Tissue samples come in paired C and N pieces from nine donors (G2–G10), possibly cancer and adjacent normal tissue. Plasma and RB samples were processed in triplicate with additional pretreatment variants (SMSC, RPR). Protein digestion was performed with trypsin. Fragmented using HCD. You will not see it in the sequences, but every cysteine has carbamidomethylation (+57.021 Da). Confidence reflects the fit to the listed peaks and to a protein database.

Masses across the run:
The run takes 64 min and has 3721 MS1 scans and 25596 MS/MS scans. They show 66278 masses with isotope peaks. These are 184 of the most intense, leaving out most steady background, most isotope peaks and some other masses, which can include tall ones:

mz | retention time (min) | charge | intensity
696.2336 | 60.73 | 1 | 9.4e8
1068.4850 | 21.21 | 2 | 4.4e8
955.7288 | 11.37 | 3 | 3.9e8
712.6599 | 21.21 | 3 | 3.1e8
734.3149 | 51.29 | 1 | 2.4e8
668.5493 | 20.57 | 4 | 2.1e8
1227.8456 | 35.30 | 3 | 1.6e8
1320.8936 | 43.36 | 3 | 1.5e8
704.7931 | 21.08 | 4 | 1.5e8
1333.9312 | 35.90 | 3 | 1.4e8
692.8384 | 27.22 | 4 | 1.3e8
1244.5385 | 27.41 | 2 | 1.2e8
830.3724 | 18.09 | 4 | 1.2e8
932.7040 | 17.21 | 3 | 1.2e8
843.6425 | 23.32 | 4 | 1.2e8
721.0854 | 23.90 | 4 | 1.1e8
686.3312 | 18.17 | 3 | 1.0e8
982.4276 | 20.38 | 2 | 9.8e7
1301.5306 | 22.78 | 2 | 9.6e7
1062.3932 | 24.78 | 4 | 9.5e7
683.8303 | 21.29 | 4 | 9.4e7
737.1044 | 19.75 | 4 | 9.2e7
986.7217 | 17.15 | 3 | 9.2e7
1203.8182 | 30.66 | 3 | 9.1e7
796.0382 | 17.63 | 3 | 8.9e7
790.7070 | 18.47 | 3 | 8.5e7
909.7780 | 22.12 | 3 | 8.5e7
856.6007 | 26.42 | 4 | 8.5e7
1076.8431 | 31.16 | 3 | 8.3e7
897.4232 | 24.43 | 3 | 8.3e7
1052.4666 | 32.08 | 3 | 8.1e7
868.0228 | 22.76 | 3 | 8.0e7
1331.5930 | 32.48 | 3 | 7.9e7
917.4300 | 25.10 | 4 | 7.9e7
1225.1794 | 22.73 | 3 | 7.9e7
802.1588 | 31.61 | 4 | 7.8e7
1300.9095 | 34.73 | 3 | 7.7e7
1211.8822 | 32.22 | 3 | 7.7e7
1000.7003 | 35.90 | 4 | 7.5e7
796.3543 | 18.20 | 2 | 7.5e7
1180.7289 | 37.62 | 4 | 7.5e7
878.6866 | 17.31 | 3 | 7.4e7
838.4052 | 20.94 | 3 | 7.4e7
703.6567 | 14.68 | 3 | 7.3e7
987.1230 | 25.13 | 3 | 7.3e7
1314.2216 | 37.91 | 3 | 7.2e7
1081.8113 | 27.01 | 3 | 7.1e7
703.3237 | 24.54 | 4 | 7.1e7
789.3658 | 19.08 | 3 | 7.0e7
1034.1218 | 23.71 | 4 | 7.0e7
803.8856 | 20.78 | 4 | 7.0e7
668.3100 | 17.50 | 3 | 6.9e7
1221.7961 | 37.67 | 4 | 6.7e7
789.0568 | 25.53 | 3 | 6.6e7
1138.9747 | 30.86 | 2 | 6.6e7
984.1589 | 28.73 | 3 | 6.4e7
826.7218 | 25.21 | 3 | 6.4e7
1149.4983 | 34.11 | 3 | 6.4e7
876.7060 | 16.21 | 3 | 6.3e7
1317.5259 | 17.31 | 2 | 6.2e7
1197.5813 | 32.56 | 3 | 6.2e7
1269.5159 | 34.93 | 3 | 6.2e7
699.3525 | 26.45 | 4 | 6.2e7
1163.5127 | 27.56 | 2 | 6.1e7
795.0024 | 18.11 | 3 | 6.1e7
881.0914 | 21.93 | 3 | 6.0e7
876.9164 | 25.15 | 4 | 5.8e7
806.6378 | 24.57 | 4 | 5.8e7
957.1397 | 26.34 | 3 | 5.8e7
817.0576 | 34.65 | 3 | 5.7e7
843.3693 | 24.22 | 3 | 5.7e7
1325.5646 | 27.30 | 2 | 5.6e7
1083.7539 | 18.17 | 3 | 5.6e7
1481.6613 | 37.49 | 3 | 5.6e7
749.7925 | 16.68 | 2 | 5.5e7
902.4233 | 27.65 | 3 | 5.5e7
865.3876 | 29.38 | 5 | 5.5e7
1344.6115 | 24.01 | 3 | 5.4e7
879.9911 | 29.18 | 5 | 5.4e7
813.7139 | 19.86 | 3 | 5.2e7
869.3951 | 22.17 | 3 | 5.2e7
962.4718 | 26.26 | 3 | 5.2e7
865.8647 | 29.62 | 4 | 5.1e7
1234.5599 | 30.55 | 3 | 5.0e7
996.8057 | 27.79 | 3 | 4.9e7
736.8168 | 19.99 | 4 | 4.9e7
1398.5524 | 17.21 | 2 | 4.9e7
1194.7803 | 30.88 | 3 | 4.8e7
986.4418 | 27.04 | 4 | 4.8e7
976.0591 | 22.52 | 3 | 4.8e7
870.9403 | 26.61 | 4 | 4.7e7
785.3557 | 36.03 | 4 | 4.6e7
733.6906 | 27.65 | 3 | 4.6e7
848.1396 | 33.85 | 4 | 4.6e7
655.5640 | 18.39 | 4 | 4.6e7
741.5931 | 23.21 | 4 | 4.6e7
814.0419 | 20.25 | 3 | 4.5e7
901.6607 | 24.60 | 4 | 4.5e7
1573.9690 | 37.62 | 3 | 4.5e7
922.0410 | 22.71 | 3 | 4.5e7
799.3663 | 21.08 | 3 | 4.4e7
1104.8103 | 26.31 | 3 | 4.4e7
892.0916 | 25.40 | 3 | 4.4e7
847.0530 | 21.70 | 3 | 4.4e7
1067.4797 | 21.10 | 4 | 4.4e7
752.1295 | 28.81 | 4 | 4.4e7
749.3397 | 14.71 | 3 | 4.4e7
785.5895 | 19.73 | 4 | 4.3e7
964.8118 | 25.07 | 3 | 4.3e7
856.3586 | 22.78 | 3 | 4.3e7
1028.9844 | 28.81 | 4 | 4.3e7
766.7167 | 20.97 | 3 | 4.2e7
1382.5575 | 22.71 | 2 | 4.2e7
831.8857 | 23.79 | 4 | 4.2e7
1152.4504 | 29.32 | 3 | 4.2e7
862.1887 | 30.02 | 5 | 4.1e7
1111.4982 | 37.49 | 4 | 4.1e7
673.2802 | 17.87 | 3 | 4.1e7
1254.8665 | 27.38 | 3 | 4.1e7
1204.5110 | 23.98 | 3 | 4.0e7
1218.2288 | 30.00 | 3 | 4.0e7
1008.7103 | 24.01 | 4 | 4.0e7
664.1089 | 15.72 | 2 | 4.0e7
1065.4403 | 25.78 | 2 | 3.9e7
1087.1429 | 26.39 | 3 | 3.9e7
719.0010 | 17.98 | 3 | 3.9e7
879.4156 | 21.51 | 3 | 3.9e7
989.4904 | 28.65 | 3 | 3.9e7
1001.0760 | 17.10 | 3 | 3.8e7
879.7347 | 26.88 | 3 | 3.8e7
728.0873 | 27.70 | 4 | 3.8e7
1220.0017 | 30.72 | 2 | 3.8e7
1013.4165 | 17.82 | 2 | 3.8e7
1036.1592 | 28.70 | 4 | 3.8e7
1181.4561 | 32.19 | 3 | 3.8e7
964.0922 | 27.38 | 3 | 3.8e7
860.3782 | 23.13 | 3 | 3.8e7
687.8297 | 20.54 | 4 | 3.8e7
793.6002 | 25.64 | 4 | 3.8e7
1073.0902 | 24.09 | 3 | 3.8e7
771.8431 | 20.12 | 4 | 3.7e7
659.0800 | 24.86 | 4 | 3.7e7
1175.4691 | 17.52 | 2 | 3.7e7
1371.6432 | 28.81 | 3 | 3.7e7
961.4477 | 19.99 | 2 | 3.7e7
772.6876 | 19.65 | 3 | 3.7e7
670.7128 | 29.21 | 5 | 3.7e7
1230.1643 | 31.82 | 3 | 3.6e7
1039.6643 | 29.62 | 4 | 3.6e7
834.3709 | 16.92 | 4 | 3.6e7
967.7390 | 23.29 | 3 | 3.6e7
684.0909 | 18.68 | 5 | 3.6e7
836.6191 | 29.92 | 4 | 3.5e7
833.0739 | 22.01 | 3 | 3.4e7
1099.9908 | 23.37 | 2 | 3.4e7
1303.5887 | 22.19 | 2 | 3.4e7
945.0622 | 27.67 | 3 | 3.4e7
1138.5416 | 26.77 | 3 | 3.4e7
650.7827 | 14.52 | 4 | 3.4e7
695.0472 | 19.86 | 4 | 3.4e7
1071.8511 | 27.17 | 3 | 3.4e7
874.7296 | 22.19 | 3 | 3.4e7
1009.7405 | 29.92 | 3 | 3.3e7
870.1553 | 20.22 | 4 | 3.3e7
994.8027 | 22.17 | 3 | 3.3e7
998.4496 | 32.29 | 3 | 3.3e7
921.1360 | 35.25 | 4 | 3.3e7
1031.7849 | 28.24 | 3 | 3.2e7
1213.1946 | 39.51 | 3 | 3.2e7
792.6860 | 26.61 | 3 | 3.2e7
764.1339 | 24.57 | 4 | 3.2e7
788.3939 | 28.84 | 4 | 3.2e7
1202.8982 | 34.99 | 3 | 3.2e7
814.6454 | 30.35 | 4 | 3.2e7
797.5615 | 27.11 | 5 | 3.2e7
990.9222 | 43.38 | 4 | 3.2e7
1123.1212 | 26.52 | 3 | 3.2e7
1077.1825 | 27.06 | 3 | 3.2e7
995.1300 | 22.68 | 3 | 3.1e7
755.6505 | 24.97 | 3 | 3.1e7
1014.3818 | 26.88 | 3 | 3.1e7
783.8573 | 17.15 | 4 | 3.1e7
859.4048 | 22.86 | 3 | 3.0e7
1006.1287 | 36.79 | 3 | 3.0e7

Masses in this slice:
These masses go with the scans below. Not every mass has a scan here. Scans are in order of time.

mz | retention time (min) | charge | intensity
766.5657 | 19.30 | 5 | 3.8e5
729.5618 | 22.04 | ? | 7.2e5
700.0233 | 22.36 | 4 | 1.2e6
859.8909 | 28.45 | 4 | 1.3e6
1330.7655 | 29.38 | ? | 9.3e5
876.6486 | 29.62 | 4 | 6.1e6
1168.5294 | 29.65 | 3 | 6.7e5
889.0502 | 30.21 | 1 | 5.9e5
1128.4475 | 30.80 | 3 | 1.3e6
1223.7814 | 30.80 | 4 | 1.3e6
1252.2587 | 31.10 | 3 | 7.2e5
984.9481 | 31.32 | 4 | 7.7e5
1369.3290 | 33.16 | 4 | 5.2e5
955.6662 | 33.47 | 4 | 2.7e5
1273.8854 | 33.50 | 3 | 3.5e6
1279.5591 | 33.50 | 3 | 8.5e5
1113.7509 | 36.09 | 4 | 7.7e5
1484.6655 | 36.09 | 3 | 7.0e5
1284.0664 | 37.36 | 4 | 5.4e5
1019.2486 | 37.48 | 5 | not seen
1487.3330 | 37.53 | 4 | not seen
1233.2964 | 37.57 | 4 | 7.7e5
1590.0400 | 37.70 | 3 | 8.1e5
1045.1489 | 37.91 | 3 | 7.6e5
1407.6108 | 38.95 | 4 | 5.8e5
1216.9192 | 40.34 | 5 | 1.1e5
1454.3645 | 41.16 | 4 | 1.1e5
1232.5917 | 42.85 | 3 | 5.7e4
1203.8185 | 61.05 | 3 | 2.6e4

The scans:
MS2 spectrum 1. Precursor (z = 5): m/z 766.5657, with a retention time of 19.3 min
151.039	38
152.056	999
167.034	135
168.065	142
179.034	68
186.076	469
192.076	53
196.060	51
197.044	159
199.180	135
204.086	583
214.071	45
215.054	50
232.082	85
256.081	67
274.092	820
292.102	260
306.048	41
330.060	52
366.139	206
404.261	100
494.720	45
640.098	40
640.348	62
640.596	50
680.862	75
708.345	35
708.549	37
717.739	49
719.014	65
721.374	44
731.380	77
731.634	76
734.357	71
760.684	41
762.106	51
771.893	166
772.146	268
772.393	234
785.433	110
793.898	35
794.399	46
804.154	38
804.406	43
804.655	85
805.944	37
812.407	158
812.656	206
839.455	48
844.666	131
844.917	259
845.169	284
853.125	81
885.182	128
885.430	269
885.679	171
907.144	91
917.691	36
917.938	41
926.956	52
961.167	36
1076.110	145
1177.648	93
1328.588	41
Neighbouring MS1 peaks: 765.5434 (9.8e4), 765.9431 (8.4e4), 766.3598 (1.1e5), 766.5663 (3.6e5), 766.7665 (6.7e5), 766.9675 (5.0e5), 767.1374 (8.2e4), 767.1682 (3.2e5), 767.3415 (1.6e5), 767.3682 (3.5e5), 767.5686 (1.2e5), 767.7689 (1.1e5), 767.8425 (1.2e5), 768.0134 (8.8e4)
Peak annotations: no ion series assigned
Proposed peptide: no peptide assigned

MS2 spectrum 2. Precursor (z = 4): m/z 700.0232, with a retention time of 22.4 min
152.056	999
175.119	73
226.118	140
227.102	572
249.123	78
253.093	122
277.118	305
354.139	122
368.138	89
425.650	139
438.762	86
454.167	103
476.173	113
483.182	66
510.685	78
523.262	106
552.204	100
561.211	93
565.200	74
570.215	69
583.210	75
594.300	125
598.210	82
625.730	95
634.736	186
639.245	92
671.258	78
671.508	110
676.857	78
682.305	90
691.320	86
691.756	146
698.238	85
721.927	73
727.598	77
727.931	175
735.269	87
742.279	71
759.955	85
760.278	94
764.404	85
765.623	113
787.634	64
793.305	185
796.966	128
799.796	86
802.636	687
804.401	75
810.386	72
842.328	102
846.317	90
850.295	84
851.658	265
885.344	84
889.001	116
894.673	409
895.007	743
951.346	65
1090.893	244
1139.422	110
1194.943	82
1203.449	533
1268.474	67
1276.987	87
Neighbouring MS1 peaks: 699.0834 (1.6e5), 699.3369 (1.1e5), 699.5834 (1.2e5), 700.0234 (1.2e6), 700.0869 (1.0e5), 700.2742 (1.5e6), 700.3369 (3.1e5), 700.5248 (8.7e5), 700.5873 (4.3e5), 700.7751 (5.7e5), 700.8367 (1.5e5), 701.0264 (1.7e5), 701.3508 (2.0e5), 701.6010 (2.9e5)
Peak annotations:
354.139	b3 +DTH
483.182	b4 +E
598.210	b5 +D
735.269	b6 +H
368.138	b6 2+
850.295	b7 +D
425.650	b7 2+
951.346	b8 +T
476.173	b8 2+
1139.422	b10 +ST
570.215	b10 2+
1268.474	b11 +E
634.736	b11 2+
691.756	b12 2+ +N
742.279	b13 2+ +T
799.796	b14 2+ +D
1090.893	b19 2+
727.598	b19 3+
759.955	b20 3+ +P
1203.449	b21 2+ +Q
802.636	b21 3+
1276.987	b22 2+ +F
851.658	b22 3+
894.673	b23 3+ +E
227.102	y2-H2O
510.685	b9-H2O 2+
561.211	b10-H2O 2+
625.730	b11-H2O 2+
1194.943	b21-NH3 2+
226.118	int PQ
249.123	int FE-CO
253.093	int DH
277.118	int FE
454.167	int SNHD
727.931	b19 3+ isotope
895.007	b23 3+ isotope
Proposed peptide: DTHEDHDTSTENTDESNHDPQFEP 0.99

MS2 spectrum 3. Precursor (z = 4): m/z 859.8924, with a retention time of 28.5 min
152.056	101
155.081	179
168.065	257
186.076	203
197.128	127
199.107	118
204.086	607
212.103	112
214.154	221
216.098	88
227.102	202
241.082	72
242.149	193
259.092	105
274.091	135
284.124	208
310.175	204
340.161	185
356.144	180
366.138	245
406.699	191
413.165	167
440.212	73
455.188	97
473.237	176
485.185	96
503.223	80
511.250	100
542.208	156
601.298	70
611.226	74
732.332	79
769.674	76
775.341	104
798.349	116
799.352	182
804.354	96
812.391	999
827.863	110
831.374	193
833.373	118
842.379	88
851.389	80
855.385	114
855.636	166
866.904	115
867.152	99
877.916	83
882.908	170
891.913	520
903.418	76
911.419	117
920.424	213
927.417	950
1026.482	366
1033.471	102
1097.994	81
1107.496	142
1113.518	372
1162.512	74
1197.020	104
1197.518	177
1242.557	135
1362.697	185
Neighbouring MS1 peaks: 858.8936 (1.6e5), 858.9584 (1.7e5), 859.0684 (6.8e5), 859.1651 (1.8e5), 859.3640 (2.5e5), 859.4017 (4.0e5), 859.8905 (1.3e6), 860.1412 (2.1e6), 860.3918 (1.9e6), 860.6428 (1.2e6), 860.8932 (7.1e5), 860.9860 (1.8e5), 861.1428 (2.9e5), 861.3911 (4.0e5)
Peak annotations:
310.175	y2 +YK
473.237	y3 +Y
601.298	y4 +Q
812.391	y6 +PN
406.699	y6 2+
927.417	y7 +D
1026.482	y8 +V
1113.518	y9 +S
1242.557	y10 +E
799.352	y13 2+ +PEE
827.863	y14 2+ +G
242.149	b2 +QL
842.379	b17 2+
891.913	b18 2+ +V
920.424	b19 2+ +G
1033.471	b21 2+ +PE
1097.994	b22 2+ +E
1162.512	b23 2+ +E
440.212	b4-NH3
511.250	b5-NH3
833.373	b17-H2O 2+
882.908	b18-H2O 2+
911.419	b19-H2O 2+
1197.020	b24-H2O 2+
1197.518	b24-NH3 2+
214.154	a2
855.385	precursor-H2O 4+
855.636	precursor-NH3 4+
155.081	int GP
199.107	int PE-CO
212.103	int PN
216.098	int SQ
227.102	int PE
241.082	int EE-H2O
259.092	int EE
284.124	int GPE
340.161	int HTT
356.144	int PEE
413.165	int GPEE
455.188	int QYY
485.185	int PEEE
503.223	int PNQY
Proposed peptide: QLSQATAAATNHTTDN(deam)GVGPEEESVDPNQYYK 0.70; or QLSQATAAATN(deam)HTTDNGVGPEEESVDPNQYYK 0.15; or something else 0.15

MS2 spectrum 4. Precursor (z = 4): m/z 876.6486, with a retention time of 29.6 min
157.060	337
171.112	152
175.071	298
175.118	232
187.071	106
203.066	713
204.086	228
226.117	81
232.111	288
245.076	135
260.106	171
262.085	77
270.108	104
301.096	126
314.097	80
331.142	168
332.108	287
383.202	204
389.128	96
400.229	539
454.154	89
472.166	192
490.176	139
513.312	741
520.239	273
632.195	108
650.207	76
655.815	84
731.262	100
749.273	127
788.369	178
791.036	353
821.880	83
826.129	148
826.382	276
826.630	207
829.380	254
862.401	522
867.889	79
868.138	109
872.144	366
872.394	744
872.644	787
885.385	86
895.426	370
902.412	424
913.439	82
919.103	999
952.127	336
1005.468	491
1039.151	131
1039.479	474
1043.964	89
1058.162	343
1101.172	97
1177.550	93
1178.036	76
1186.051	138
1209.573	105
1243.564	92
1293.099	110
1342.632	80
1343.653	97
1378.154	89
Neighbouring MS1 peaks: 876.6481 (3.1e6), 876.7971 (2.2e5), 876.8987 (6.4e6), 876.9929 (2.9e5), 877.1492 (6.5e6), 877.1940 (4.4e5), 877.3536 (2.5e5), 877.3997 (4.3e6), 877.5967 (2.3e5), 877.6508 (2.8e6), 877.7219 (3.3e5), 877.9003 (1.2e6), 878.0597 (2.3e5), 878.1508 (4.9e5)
Peak annotations:
175.118	y1 +R
400.229	y3 +PQ
513.312	y4 +I
788.369	y6 +CD
902.412	y7 +N
1039.479	y8 +H
520.239	y8 2+
1209.573	y10 +GL
655.815	y11 2+ +T
1043.964	y17 2+
1186.051	y19 2+ +QR
791.036	y19 3+
1243.564	y20 2+ +D
829.380	y20 3+
1293.099	y21 2+ +V
862.401	y21 3+
1342.632	y22 2+ +V
895.426	y22 3+
1378.154	y23 2+ +A
919.103	y23 3+
952.127	y24 3+ +V
1005.468	y25 3+ +C
1039.151	y26 3+ +T
1058.162	y27 3+ +G
1101.172	y28 3+ +E
826.129	y28 4+
203.066	b2 +SD
332.108	b3 +E
389.128	b4 +G
490.176	b5 +T
650.207	b6 +C
749.273	b7 +V
383.202	y3-NH3
885.385	y7-NH3
314.097	b3-H2O
472.166	b5-H2O
632.195	b6-H2O
731.262	b7-H2O
175.071	a2
872.144	precursor-H2O 4+
872.394	precursor-NH3 4+
171.112	int VA
187.071	int EG
226.117	int PQ
232.111	int CV-CO
245.076	int DE
260.106	int CV
262.085	int TC
331.142	int CVA
826.382	y28 4+ isotope
826.630	y28 4+ 2nd isotope
872.644	precursor-NH3 4+ isotope
Proposed peptide: SDEGTCVAVVDQRPINYCETGLHNCDIPQR 0.99

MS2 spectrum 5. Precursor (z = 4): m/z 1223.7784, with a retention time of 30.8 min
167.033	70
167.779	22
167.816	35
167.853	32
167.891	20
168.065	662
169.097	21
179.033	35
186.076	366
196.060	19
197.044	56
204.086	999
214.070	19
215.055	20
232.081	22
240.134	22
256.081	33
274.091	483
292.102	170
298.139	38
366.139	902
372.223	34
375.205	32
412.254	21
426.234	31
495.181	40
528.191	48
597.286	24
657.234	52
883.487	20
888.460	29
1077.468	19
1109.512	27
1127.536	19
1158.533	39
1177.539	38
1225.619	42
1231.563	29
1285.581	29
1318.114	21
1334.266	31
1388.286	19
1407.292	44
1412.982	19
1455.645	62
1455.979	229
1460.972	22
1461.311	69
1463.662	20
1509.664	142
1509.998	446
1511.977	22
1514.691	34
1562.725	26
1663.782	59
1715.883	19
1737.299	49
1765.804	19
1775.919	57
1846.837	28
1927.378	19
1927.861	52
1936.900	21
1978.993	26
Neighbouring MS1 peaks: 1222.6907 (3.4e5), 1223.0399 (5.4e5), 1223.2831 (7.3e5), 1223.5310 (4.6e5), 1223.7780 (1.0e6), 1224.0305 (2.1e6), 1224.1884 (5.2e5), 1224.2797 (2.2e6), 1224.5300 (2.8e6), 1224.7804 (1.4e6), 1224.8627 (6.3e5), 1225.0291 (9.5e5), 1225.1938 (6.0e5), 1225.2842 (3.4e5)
Peak annotations: no ion series assigned
Proposed peptide: unknown

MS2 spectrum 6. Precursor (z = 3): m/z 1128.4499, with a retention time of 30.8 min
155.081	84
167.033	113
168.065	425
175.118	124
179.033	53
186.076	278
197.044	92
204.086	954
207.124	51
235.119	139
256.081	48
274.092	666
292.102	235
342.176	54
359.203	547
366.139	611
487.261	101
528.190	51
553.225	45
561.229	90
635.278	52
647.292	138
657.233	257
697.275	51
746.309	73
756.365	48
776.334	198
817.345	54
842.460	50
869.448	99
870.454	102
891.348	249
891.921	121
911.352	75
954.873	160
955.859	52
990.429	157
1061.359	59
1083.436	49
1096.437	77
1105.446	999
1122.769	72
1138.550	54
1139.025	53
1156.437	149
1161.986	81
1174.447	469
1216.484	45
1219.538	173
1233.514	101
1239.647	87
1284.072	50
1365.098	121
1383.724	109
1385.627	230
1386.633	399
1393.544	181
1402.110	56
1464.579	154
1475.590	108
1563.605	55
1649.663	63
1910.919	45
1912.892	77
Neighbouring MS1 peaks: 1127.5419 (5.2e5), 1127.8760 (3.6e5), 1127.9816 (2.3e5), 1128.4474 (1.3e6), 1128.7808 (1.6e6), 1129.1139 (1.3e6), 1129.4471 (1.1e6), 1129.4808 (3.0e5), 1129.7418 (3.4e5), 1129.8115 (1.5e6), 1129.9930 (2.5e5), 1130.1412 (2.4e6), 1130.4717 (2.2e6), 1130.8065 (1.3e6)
Peak annotations:
175.118	y1 +R
359.203	y3 +PS
487.261	y4 +Q
647.292	y5 +C
776.334	y6 +E
990.429	y8 +VD
1105.446	y9 +D
1233.514	y10 +Q
1393.544	y11 +C
697.275	y11 2+
1464.579	y12 +A
1649.663	y14 +GQ
911.352	y16 2+ +GD
954.873	y17 2+ +S
1161.986	y21 2+
553.225	b6
1061.359	b10
1174.447	b11 +L
1475.590	b14 +PGF
342.176	y3-NH3
1216.484	y10-NH3
1096.437	y20-H2O 2+
1156.437	b11-H2O
1122.769	precursor-NH3 3+
155.081	int PG
561.229	int PGFSGD
Proposed peptide: TGGSSYTCSCLPGFSGDGQACQDVDECQPSR 0.99

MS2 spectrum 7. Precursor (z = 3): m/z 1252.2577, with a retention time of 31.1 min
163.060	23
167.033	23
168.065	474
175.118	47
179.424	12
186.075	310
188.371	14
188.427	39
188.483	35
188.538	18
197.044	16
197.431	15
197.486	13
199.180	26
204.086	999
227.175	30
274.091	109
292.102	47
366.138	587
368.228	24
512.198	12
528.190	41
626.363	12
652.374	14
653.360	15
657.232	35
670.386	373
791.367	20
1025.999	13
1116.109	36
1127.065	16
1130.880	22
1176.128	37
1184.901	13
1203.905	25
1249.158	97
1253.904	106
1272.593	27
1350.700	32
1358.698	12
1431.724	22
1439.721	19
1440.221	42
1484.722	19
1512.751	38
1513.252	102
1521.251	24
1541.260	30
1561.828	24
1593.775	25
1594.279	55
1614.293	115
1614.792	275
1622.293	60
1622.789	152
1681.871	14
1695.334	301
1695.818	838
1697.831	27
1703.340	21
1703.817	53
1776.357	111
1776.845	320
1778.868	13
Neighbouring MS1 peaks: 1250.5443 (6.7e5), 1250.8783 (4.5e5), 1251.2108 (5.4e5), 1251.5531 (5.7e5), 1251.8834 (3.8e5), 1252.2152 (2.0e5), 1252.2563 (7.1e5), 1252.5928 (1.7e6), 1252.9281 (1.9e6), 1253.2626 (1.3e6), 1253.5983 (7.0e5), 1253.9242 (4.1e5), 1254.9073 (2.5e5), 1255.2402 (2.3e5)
Peak annotations: no ion series assigned
Proposed peptide: unknown

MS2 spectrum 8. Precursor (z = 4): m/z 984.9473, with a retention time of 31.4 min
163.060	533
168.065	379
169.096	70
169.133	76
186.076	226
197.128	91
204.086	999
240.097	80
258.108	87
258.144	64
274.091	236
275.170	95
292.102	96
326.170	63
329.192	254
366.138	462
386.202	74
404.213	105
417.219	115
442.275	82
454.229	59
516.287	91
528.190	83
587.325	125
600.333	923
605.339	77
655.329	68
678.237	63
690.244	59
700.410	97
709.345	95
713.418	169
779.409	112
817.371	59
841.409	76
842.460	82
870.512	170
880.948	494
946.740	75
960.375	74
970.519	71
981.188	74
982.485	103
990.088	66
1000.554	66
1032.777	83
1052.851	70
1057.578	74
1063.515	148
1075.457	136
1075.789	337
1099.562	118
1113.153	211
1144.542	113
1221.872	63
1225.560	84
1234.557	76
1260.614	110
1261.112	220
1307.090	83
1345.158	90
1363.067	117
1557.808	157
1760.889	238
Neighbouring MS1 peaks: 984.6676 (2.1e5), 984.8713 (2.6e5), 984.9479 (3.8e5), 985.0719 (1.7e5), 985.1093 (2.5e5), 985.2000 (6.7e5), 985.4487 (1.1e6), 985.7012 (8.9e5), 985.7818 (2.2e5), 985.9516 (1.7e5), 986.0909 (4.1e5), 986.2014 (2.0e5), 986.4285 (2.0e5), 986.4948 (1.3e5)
Peak annotations:
275.170	y2 +QK
404.213	y3 +E
600.333	y5 +PV
713.418	y6 +I
842.460	y7 +E
970.519	y8 +Q
1099.562	y9 +E
1363.067	b25 2+
946.740	b26 3+ +I
1075.457	b29 3+ +EQE
1113.153	b30 3+ +I
258.144	y2-NH3
386.202	y3-H2O
326.170	int PVE
454.229	int PVEQ
1075.789	b29 3+ isotope
Proposed peptide: LKN(deam)GFPHPEPDCNPSEAASEESNSEIEQEIPVEQK 0.35; or LKNGFPHPEPDCN(deam)PSEAASEESNSEIEQEIPVEQK 0.10; or LKNGFPHPEPDCNPSEAASEESN(deam)SEIEQEIPVEQK 0.10; or something else 0.45

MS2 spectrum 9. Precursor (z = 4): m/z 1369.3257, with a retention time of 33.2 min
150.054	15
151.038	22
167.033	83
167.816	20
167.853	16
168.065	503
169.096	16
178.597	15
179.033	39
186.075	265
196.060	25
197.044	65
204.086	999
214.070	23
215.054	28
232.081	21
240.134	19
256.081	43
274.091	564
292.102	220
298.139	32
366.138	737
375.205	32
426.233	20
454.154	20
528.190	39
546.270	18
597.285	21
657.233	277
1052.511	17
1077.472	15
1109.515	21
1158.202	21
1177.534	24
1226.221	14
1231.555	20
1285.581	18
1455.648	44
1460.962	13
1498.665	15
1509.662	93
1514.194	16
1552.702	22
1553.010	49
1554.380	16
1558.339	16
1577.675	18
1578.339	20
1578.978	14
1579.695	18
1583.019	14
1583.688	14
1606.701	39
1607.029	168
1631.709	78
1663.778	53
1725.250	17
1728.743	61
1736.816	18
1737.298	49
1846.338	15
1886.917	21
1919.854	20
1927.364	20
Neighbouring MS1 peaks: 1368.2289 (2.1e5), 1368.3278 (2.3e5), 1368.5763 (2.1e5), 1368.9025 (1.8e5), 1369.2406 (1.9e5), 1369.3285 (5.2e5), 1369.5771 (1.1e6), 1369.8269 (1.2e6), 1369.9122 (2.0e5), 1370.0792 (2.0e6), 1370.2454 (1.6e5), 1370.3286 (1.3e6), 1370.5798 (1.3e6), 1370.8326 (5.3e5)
Peak annotations: no ion series assigned
Proposed peptide: unknown

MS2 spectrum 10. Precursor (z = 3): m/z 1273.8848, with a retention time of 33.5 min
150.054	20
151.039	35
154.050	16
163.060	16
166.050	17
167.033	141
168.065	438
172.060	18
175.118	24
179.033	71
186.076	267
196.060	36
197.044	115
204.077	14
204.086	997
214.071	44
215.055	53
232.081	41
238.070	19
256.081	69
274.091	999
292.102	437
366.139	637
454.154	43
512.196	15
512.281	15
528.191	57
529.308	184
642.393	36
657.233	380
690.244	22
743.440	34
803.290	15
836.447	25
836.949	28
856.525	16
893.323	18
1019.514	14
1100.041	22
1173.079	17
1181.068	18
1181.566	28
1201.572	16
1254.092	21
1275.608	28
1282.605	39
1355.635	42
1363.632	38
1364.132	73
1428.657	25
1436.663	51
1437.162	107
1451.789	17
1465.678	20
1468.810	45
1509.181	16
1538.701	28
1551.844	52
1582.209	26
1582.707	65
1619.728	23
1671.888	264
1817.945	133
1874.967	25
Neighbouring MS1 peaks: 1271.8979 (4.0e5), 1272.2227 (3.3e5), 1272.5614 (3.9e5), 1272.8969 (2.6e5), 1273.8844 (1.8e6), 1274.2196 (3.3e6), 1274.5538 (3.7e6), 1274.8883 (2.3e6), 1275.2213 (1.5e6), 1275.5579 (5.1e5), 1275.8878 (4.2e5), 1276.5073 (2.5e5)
Peak annotations:
175.118	y1 +R
529.308	y5
642.393	y6 +L
743.440	y7 +T
856.525	y8 +L
512.281	y5-NH3
168.065	HexNAc-2H2O
186.076	HexNAc-H2O
204.086	HexNAc
274.091	NeuAc-H2O
292.102	NeuAc
366.139	HexHexNAc
512.196	HexHexNAcFuc
528.191	Hex2HexNAc
657.233	HexHexNAcNeuAc
836.447	Y1 2+
1100.041	Y4 2+
1181.068	Y5 2+
1468.810	Y0
1671.888	Y1
1817.945	Y1+Fuc
1874.967	Y2
836.949	Y1 2+ isotope
1181.566	Y5 2+ isotope
Proposed peptide: VEAAQN(HexNAc4Hex5Fuc1NeuAc2)LTLPGSLR 0.90

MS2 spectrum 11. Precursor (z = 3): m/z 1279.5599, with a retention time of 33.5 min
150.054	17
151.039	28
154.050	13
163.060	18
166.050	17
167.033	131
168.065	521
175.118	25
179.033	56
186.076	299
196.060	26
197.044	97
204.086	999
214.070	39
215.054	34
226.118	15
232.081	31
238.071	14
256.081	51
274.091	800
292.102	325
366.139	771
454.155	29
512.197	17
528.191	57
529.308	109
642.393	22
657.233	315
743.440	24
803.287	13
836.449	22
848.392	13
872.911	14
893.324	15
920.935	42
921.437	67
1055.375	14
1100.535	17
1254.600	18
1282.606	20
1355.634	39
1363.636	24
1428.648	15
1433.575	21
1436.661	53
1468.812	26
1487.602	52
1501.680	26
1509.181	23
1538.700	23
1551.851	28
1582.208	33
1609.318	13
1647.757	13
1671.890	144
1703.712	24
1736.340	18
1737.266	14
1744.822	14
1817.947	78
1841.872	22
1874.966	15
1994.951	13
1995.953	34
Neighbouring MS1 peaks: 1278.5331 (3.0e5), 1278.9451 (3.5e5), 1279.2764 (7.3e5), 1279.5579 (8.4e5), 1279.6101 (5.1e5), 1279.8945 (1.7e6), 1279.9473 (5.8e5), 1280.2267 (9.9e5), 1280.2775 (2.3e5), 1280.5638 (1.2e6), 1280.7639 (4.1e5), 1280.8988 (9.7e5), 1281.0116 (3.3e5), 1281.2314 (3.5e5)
Peak annotations:
175.118	y1 +R
529.308	y5
642.393	y6 +L
743.440	y7 +T
168.065	HexNAc-2H2O
186.076	HexNAc-H2O
204.086	HexNAc
274.091	NeuAc-H2O
292.102	NeuAc
366.139	HexHexNAc
512.197	HexHexNAcFuc
528.191	Hex2HexNAc
657.233	HexHexNAcNeuAc
836.449	Y1 2+
1468.812	Y0
1671.890	Y1
1817.947	Y1+Fuc
1874.966	Y2
Proposed peptide: VEAAQNLTLPGSLR with an N-glycan of about 2368 Da, composition not settled 0.90

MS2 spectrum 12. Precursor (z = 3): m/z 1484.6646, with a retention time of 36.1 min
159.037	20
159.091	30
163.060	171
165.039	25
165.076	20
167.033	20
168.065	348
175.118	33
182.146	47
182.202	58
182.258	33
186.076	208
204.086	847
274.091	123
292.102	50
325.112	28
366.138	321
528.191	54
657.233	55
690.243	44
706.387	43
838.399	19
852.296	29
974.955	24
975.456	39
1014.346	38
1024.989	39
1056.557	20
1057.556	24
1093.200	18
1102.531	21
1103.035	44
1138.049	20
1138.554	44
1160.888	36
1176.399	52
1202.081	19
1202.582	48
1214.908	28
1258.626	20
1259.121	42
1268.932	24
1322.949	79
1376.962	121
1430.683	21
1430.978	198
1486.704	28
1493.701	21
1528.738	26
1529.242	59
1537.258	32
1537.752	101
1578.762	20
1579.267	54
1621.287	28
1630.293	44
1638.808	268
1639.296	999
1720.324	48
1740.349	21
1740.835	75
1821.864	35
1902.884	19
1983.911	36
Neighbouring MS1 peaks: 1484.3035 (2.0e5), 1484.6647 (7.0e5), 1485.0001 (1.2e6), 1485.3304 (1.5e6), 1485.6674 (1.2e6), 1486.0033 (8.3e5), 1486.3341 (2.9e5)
Peak annotations:
175.118	y1 +R
706.387	y6
838.399	y15 2+
974.955	y17 2+ +SW
1102.531	y20 2+ +GVV
1138.049	y21 2+ +A
1202.081	y22 2+ +Q
1258.626	y23 2+ +L
1430.683	y26 2+ +GTW
1056.557	y9-NH3
1983.911	b19-NH3
168.065	HexNAc-2H2O
186.076	HexNAc-H2O
204.086	HexNAc
366.138	HexHexNAc
528.191	Hex2HexNAc
1537.258	Y0 2+
1638.808	Y1 2+
1740.349	Y2 2+
159.091	immonium W
975.456	y17 2+ isotope
1057.556	y9-NH3 isotope
1103.035	y20 2+ isotope
1138.554	y21 2+ isotope
1202.582	y22 2+ isotope
1259.121	y23 2+ isotope
1537.752	Y0 2+ isotope
1639.296	Y1 2+ isotope
Proposed peptide: VNGTWLQAGVVSWGEGCAQPNRPGIYTR with an N-glycan of about 1378 Da, composition not settled 0.90

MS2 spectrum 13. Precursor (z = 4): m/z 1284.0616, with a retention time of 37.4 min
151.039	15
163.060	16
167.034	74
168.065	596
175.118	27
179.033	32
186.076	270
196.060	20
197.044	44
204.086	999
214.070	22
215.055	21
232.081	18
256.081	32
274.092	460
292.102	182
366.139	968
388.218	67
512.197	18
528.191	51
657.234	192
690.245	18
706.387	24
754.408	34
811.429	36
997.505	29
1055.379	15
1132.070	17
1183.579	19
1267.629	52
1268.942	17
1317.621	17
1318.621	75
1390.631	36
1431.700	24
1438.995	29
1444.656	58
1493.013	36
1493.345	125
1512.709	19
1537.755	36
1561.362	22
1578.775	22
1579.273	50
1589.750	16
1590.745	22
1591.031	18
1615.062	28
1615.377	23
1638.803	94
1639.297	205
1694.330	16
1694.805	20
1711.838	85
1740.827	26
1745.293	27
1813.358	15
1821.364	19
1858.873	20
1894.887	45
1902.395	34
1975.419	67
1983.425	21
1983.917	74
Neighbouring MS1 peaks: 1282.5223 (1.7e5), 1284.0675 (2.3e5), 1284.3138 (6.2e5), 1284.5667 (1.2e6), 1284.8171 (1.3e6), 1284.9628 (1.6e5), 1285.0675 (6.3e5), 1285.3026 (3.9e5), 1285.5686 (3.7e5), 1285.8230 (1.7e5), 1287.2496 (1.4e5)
Peak annotations: no ion series assigned
Proposed peptide: unknown

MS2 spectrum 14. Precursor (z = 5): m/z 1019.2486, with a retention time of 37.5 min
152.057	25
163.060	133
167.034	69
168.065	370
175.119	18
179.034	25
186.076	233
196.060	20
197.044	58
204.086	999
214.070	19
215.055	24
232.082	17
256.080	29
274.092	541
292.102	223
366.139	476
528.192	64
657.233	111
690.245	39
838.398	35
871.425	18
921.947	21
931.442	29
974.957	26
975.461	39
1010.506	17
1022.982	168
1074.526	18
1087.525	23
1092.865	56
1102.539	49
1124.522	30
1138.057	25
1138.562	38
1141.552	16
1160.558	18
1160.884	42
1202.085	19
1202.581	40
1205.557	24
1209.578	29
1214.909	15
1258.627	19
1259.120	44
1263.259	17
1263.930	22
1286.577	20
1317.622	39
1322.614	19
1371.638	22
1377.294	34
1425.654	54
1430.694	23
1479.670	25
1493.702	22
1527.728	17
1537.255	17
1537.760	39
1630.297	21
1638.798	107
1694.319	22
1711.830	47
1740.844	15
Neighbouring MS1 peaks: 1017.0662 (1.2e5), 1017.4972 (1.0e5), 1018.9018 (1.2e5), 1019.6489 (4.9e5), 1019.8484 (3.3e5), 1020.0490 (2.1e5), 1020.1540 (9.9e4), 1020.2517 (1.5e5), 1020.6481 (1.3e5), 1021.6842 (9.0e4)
Peak annotations:
175.119	y1 +R
838.398	y15 2+
931.442	y16 2+ +W
974.957	y17 2+ +S
1102.539	y20 2+ +GVV
1138.057	y21 2+ +A
1202.085	y22 2+ +Q
1258.627	y23 2+ +L
1430.694	y26 2+ +GTW
168.065	HexNAc-2H2O
186.076	HexNAc-H2O
204.086	HexNAc
274.092	NeuAc-H2O
292.102	NeuAc
366.139	HexHexNAc
528.192	Hex2HexNAc
657.233	HexHexNAcNeuAc
1092.865	Y1 3+
1141.552	Y1+Fuc 3+
1160.558	Y2 3+
1322.614	Y5 3+
1537.255	Y0 2+
1638.798	Y1 2+
1711.830	Y1+Fuc 2+
975.461	y17 2+ isotope
1138.562	y21 2+ isotope
1160.884	Y2 3+ isotope
1202.581	y22 2+ isotope
1259.120	y23 2+ isotope
1537.760	Y0 2+ isotope
Proposed peptide: VN(HexNAc3Hex6Fuc1NeuAc1)GTWLQAGVVSWGEGCAQPNRPGIYTR 0.90

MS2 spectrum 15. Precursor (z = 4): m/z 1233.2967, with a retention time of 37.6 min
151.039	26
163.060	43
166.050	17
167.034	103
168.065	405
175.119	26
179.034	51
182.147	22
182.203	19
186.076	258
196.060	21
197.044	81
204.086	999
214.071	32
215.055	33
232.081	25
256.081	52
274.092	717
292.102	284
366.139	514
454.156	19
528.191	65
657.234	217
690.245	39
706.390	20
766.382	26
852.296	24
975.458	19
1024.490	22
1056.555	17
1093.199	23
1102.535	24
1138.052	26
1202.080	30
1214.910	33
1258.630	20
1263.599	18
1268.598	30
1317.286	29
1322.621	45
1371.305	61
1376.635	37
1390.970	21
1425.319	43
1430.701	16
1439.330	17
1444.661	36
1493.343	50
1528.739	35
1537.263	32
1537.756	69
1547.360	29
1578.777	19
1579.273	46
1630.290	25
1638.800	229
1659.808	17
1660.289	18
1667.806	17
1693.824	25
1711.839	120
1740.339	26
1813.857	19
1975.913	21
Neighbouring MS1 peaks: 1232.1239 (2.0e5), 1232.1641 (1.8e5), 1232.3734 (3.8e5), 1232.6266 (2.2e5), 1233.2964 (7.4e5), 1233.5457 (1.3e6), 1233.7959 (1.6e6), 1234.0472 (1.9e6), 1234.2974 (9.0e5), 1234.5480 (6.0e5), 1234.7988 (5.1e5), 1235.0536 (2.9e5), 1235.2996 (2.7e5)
Peak annotations:
175.119	y1 +R
706.390	y6
1024.490	y18 2+
1102.535	y20 2+ +GV
1138.052	y21 2+ +A
1202.080	y22 2+ +Q
1258.630	y23 2+ +L
1430.701	y26 2+ +GTW
1056.555	y9-NH3
168.065	HexNAc-2H2O
186.076	HexNAc-H2O
204.086	HexNAc
274.092	NeuAc-H2O
292.102	NeuAc
366.139	HexHexNAc
528.191	Hex2HexNAc
657.234	HexHexNAcNeuAc
1268.598	Y4 3+
1322.621	Y5 3+
1537.263	Y0 2+
1638.800	Y1 2+
1711.839	Y1+Fuc 2+
1740.339	Y2 2+
1537.756	Y0 2+ isotope
Proposed peptide: VN(HexNAc3Hex5Fuc1NeuAc1)GTWLQAGVVSWGEGCAQPNRPGIYTR 0.90

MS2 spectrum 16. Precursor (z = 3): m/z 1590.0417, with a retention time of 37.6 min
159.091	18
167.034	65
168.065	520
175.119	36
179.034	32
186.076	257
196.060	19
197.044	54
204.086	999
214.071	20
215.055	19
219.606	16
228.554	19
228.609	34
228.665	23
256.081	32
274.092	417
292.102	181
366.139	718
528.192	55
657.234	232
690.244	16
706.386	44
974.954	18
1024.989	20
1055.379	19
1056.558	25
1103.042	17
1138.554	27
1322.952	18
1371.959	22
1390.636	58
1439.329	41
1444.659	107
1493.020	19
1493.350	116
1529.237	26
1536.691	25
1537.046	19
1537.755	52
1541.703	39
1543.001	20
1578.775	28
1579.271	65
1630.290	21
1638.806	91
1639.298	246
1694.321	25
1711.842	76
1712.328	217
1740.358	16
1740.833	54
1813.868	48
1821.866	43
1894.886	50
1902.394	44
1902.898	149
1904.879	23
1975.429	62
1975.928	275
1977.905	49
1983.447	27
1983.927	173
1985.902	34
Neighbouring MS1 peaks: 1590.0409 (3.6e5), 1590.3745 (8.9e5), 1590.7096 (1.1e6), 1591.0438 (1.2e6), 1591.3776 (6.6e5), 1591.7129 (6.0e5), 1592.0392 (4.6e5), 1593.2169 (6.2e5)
Peak annotations: no ion series assigned
Proposed peptide: unassigned

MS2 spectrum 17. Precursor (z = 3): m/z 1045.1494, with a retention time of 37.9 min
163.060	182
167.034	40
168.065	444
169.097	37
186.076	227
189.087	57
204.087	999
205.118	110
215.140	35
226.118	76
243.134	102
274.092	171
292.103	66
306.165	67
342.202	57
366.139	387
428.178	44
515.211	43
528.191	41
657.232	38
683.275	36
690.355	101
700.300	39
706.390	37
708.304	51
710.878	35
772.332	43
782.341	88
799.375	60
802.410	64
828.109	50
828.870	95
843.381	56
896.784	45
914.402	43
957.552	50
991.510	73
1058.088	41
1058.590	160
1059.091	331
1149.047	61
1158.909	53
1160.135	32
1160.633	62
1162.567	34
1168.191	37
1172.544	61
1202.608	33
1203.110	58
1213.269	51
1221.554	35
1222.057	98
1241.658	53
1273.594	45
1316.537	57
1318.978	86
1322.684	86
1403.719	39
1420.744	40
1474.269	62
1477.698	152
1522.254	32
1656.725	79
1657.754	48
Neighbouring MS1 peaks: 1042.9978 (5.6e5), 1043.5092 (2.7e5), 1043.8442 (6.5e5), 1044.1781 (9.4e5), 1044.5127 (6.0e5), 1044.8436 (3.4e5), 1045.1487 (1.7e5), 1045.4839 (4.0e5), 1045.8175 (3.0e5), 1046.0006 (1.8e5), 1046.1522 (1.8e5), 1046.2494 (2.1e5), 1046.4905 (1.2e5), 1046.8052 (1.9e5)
Peak annotations:
205.118	y2 +SV
306.165	y3 +T
1477.698	y14
515.211	b5
700.300	b7 +NA
799.375	b8 +V
914.402	b9 +D
1316.537	b12 +CNQ
1656.725	b15 +VQL
683.275	b7-NH3
782.341	b8-NH3
Proposed peptide: ANTNNNAVDCNQVQLPQSDSSLQSLETSV 0.90

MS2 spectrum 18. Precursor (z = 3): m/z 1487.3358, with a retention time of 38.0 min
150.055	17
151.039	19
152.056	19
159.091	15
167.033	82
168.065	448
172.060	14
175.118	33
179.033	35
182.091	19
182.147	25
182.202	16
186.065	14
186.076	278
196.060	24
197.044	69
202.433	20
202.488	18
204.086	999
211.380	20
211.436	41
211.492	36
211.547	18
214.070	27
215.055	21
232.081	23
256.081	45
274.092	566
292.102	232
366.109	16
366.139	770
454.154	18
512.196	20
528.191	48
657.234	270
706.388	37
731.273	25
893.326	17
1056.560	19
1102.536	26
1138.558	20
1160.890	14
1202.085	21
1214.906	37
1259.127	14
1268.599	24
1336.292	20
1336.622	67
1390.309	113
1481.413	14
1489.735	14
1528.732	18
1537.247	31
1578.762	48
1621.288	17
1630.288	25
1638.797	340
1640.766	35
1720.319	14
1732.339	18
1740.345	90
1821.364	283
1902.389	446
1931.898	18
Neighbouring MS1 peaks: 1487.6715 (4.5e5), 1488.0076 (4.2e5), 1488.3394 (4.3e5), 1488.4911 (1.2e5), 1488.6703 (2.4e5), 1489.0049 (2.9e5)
Peak annotations: no ion series assigned
Proposed peptide: no peptide assigned

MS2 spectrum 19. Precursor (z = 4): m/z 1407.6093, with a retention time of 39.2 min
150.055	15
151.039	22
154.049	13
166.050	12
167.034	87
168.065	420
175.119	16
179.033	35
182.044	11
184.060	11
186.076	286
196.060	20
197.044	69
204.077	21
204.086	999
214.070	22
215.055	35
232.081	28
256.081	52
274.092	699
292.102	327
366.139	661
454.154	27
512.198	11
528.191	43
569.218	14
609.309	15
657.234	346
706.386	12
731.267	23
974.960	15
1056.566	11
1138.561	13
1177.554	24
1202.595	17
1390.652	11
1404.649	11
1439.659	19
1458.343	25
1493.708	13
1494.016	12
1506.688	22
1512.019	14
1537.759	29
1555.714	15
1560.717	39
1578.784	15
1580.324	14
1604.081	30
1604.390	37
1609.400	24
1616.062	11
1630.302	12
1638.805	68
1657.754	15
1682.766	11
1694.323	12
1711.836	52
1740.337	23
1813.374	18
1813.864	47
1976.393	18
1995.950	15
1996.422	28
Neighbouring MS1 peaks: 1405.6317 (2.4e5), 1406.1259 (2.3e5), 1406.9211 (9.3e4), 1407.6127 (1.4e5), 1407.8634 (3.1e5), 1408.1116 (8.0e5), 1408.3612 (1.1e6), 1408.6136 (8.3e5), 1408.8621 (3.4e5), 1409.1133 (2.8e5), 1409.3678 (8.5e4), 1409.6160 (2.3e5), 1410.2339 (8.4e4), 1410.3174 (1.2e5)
Peak annotations: no ion series assigned
Proposed peptide: unknown

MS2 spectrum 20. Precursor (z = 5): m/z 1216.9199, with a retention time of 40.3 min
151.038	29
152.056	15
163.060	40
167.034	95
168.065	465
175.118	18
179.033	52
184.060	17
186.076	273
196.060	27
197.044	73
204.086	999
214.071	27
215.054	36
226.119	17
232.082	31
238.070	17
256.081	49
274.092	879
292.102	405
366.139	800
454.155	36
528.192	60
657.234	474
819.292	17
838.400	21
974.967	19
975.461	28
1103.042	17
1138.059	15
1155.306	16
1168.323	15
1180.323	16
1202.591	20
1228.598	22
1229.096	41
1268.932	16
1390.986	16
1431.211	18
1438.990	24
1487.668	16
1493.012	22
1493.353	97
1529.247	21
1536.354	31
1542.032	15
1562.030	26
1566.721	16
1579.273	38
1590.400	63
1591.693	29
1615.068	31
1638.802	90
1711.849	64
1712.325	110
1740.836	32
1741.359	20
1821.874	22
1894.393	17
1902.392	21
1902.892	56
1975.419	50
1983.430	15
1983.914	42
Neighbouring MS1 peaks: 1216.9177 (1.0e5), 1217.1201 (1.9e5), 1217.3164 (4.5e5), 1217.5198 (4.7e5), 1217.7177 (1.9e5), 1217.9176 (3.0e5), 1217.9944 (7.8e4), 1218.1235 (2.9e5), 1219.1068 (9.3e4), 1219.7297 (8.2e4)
Peak annotations: no ion series assigned
Proposed peptide: no peptide assigned

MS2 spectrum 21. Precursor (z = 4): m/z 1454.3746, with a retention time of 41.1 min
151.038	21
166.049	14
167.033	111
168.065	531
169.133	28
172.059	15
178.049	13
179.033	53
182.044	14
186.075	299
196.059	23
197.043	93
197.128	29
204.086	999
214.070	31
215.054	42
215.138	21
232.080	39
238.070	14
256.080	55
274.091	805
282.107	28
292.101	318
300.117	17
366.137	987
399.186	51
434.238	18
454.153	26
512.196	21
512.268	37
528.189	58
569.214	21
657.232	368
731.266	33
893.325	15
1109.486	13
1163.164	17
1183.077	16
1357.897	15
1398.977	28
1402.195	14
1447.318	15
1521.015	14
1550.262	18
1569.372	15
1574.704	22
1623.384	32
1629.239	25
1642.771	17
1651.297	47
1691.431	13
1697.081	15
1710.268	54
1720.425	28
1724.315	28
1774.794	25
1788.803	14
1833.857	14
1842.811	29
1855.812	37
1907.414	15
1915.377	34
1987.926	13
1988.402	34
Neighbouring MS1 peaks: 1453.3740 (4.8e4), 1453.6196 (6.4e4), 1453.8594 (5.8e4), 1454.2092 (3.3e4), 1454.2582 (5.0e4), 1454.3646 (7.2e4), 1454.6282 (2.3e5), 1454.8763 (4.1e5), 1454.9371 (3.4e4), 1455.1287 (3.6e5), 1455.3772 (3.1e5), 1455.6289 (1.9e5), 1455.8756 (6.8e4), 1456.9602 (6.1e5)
Peak annotations: no ion series assigned
Proposed peptide: none found

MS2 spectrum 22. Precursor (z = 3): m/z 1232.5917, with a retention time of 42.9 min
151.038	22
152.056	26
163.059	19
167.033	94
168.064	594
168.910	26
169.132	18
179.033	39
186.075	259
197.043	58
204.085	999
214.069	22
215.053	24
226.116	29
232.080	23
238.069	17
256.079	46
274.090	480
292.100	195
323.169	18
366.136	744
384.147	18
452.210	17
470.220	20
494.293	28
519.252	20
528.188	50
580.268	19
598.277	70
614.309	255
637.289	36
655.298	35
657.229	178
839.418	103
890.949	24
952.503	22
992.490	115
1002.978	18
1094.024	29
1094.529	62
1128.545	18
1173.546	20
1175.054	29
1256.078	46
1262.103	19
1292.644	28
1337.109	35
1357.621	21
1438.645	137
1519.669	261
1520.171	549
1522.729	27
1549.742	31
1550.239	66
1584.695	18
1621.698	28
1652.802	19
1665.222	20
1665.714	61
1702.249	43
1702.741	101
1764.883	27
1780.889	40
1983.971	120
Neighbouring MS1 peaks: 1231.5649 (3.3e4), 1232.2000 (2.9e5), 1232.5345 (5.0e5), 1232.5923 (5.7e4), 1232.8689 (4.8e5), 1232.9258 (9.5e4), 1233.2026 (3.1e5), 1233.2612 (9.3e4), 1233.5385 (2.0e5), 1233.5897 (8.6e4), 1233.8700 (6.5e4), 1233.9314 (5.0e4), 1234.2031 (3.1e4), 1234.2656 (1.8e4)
Peak annotations:
614.309	y5
839.418	y7 +PQ
952.503	y8 +L
1652.802	y14
1002.978	y18 2+
1128.545	y21 2+ +PPG
1262.103	y24 2+ +PP(ox)G
1549.742	y31 2+
598.277	b7
655.298	b8 +G
1173.546	b14
384.147	b5-H2O
580.268	b7-H2O
637.289	b8-H2O
1550.239	y31 2+ isotope
Proposed peptide: TGDAGPVGPP(ox)GPPGPP(ox)GPPGPPSAGFDFSFLPQPP(ox)QEK 0.10; or TGDAGPVGPPGPP(ox)GPP(ox)GPPGPPSAGFDFSFLPQPP(ox)QEK 0.10; or TGDAGPVGPP(ox)GPPGPP(ox)GPPGPPSAGFDFSFLPQP(ox)PQEK 0.10; or something else 0.70

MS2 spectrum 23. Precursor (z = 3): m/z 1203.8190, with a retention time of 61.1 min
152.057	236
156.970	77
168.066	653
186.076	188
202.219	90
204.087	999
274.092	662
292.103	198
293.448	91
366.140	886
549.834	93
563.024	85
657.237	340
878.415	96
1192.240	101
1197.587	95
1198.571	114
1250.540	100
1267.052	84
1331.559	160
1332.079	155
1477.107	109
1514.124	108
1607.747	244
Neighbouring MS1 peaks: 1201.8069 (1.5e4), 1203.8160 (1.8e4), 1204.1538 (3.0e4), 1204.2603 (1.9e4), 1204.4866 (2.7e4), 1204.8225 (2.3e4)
Peak annotations: no ion series assigned
Proposed peptide: not identified

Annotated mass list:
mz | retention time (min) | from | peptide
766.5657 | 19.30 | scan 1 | not assigned
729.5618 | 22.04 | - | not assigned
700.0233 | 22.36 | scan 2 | DTHEDHDTSTENTDESNHDPQFEP
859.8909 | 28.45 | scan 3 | QLSQATAAATNHTTDN(deam)GVGPEEESVDPNQYYK (site uncertain)
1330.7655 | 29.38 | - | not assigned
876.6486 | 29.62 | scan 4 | SDEGTCVAVVDQRPINYCETGLHNCDIPQR
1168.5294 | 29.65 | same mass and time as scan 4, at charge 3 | SDEGTCVAVVDQRPINYCETGLHNCDIPQR
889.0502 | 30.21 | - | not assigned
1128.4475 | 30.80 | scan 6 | TGGSSYTCSCLPGFSGDGQACQDVDECQPSR
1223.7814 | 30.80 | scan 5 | not assigned
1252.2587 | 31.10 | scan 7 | not assigned
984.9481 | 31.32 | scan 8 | LKN(deam)GFPHPEPDCNPSEAASEESNSEIEQEIPVEQK (only a guess)
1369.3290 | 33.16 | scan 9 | not assigned
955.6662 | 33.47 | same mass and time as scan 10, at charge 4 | VEAAQN(HexNAc4Hex5Fuc1NeuAc2)LTLPGSLR
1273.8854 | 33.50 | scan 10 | VEAAQN(HexNAc4Hex5Fuc1NeuAc2)LTLPGSLR
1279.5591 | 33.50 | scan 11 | VEAAQNLTLPGSLR carrying about 2368 Da of N-glycan of unsettled composition
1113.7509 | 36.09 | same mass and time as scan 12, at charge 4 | VNGTWLQAGVVSWGEGCAQPNRPGIYTR plus an N-glycan near 1378 Da; its composition is open
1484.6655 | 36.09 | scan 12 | VNGTWLQAGVVSWGEGCAQPNRPGIYTR, glycosylated (about 1378 Da of glycan, composition uncertain)
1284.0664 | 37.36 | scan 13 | not assigned
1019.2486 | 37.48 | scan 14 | VN(HexNAc3Hex6Fuc1NeuAc1)GTWLQAGVVSWGEGCAQPNRPGIYTR
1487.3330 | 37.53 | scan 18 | not assigned
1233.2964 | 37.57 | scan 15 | VN(HexNAc3Hex5Fuc1NeuAc1)GTWLQAGVVSWGEGCAQPNRPGIYTR
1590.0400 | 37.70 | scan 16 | not assigned
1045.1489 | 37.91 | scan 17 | ANTNNNAVDCNQVQLPQSDSSLQSLETSV
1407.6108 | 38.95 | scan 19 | not assigned
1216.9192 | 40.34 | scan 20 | not assigned
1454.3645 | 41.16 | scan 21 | not assigned
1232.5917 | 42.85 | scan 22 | TGDAGPVGPP(ox)GPPGPP(ox)GPPGPPSAGFDFSFLPQPP(ox)QEK (only a guess)
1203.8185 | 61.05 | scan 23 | not assigned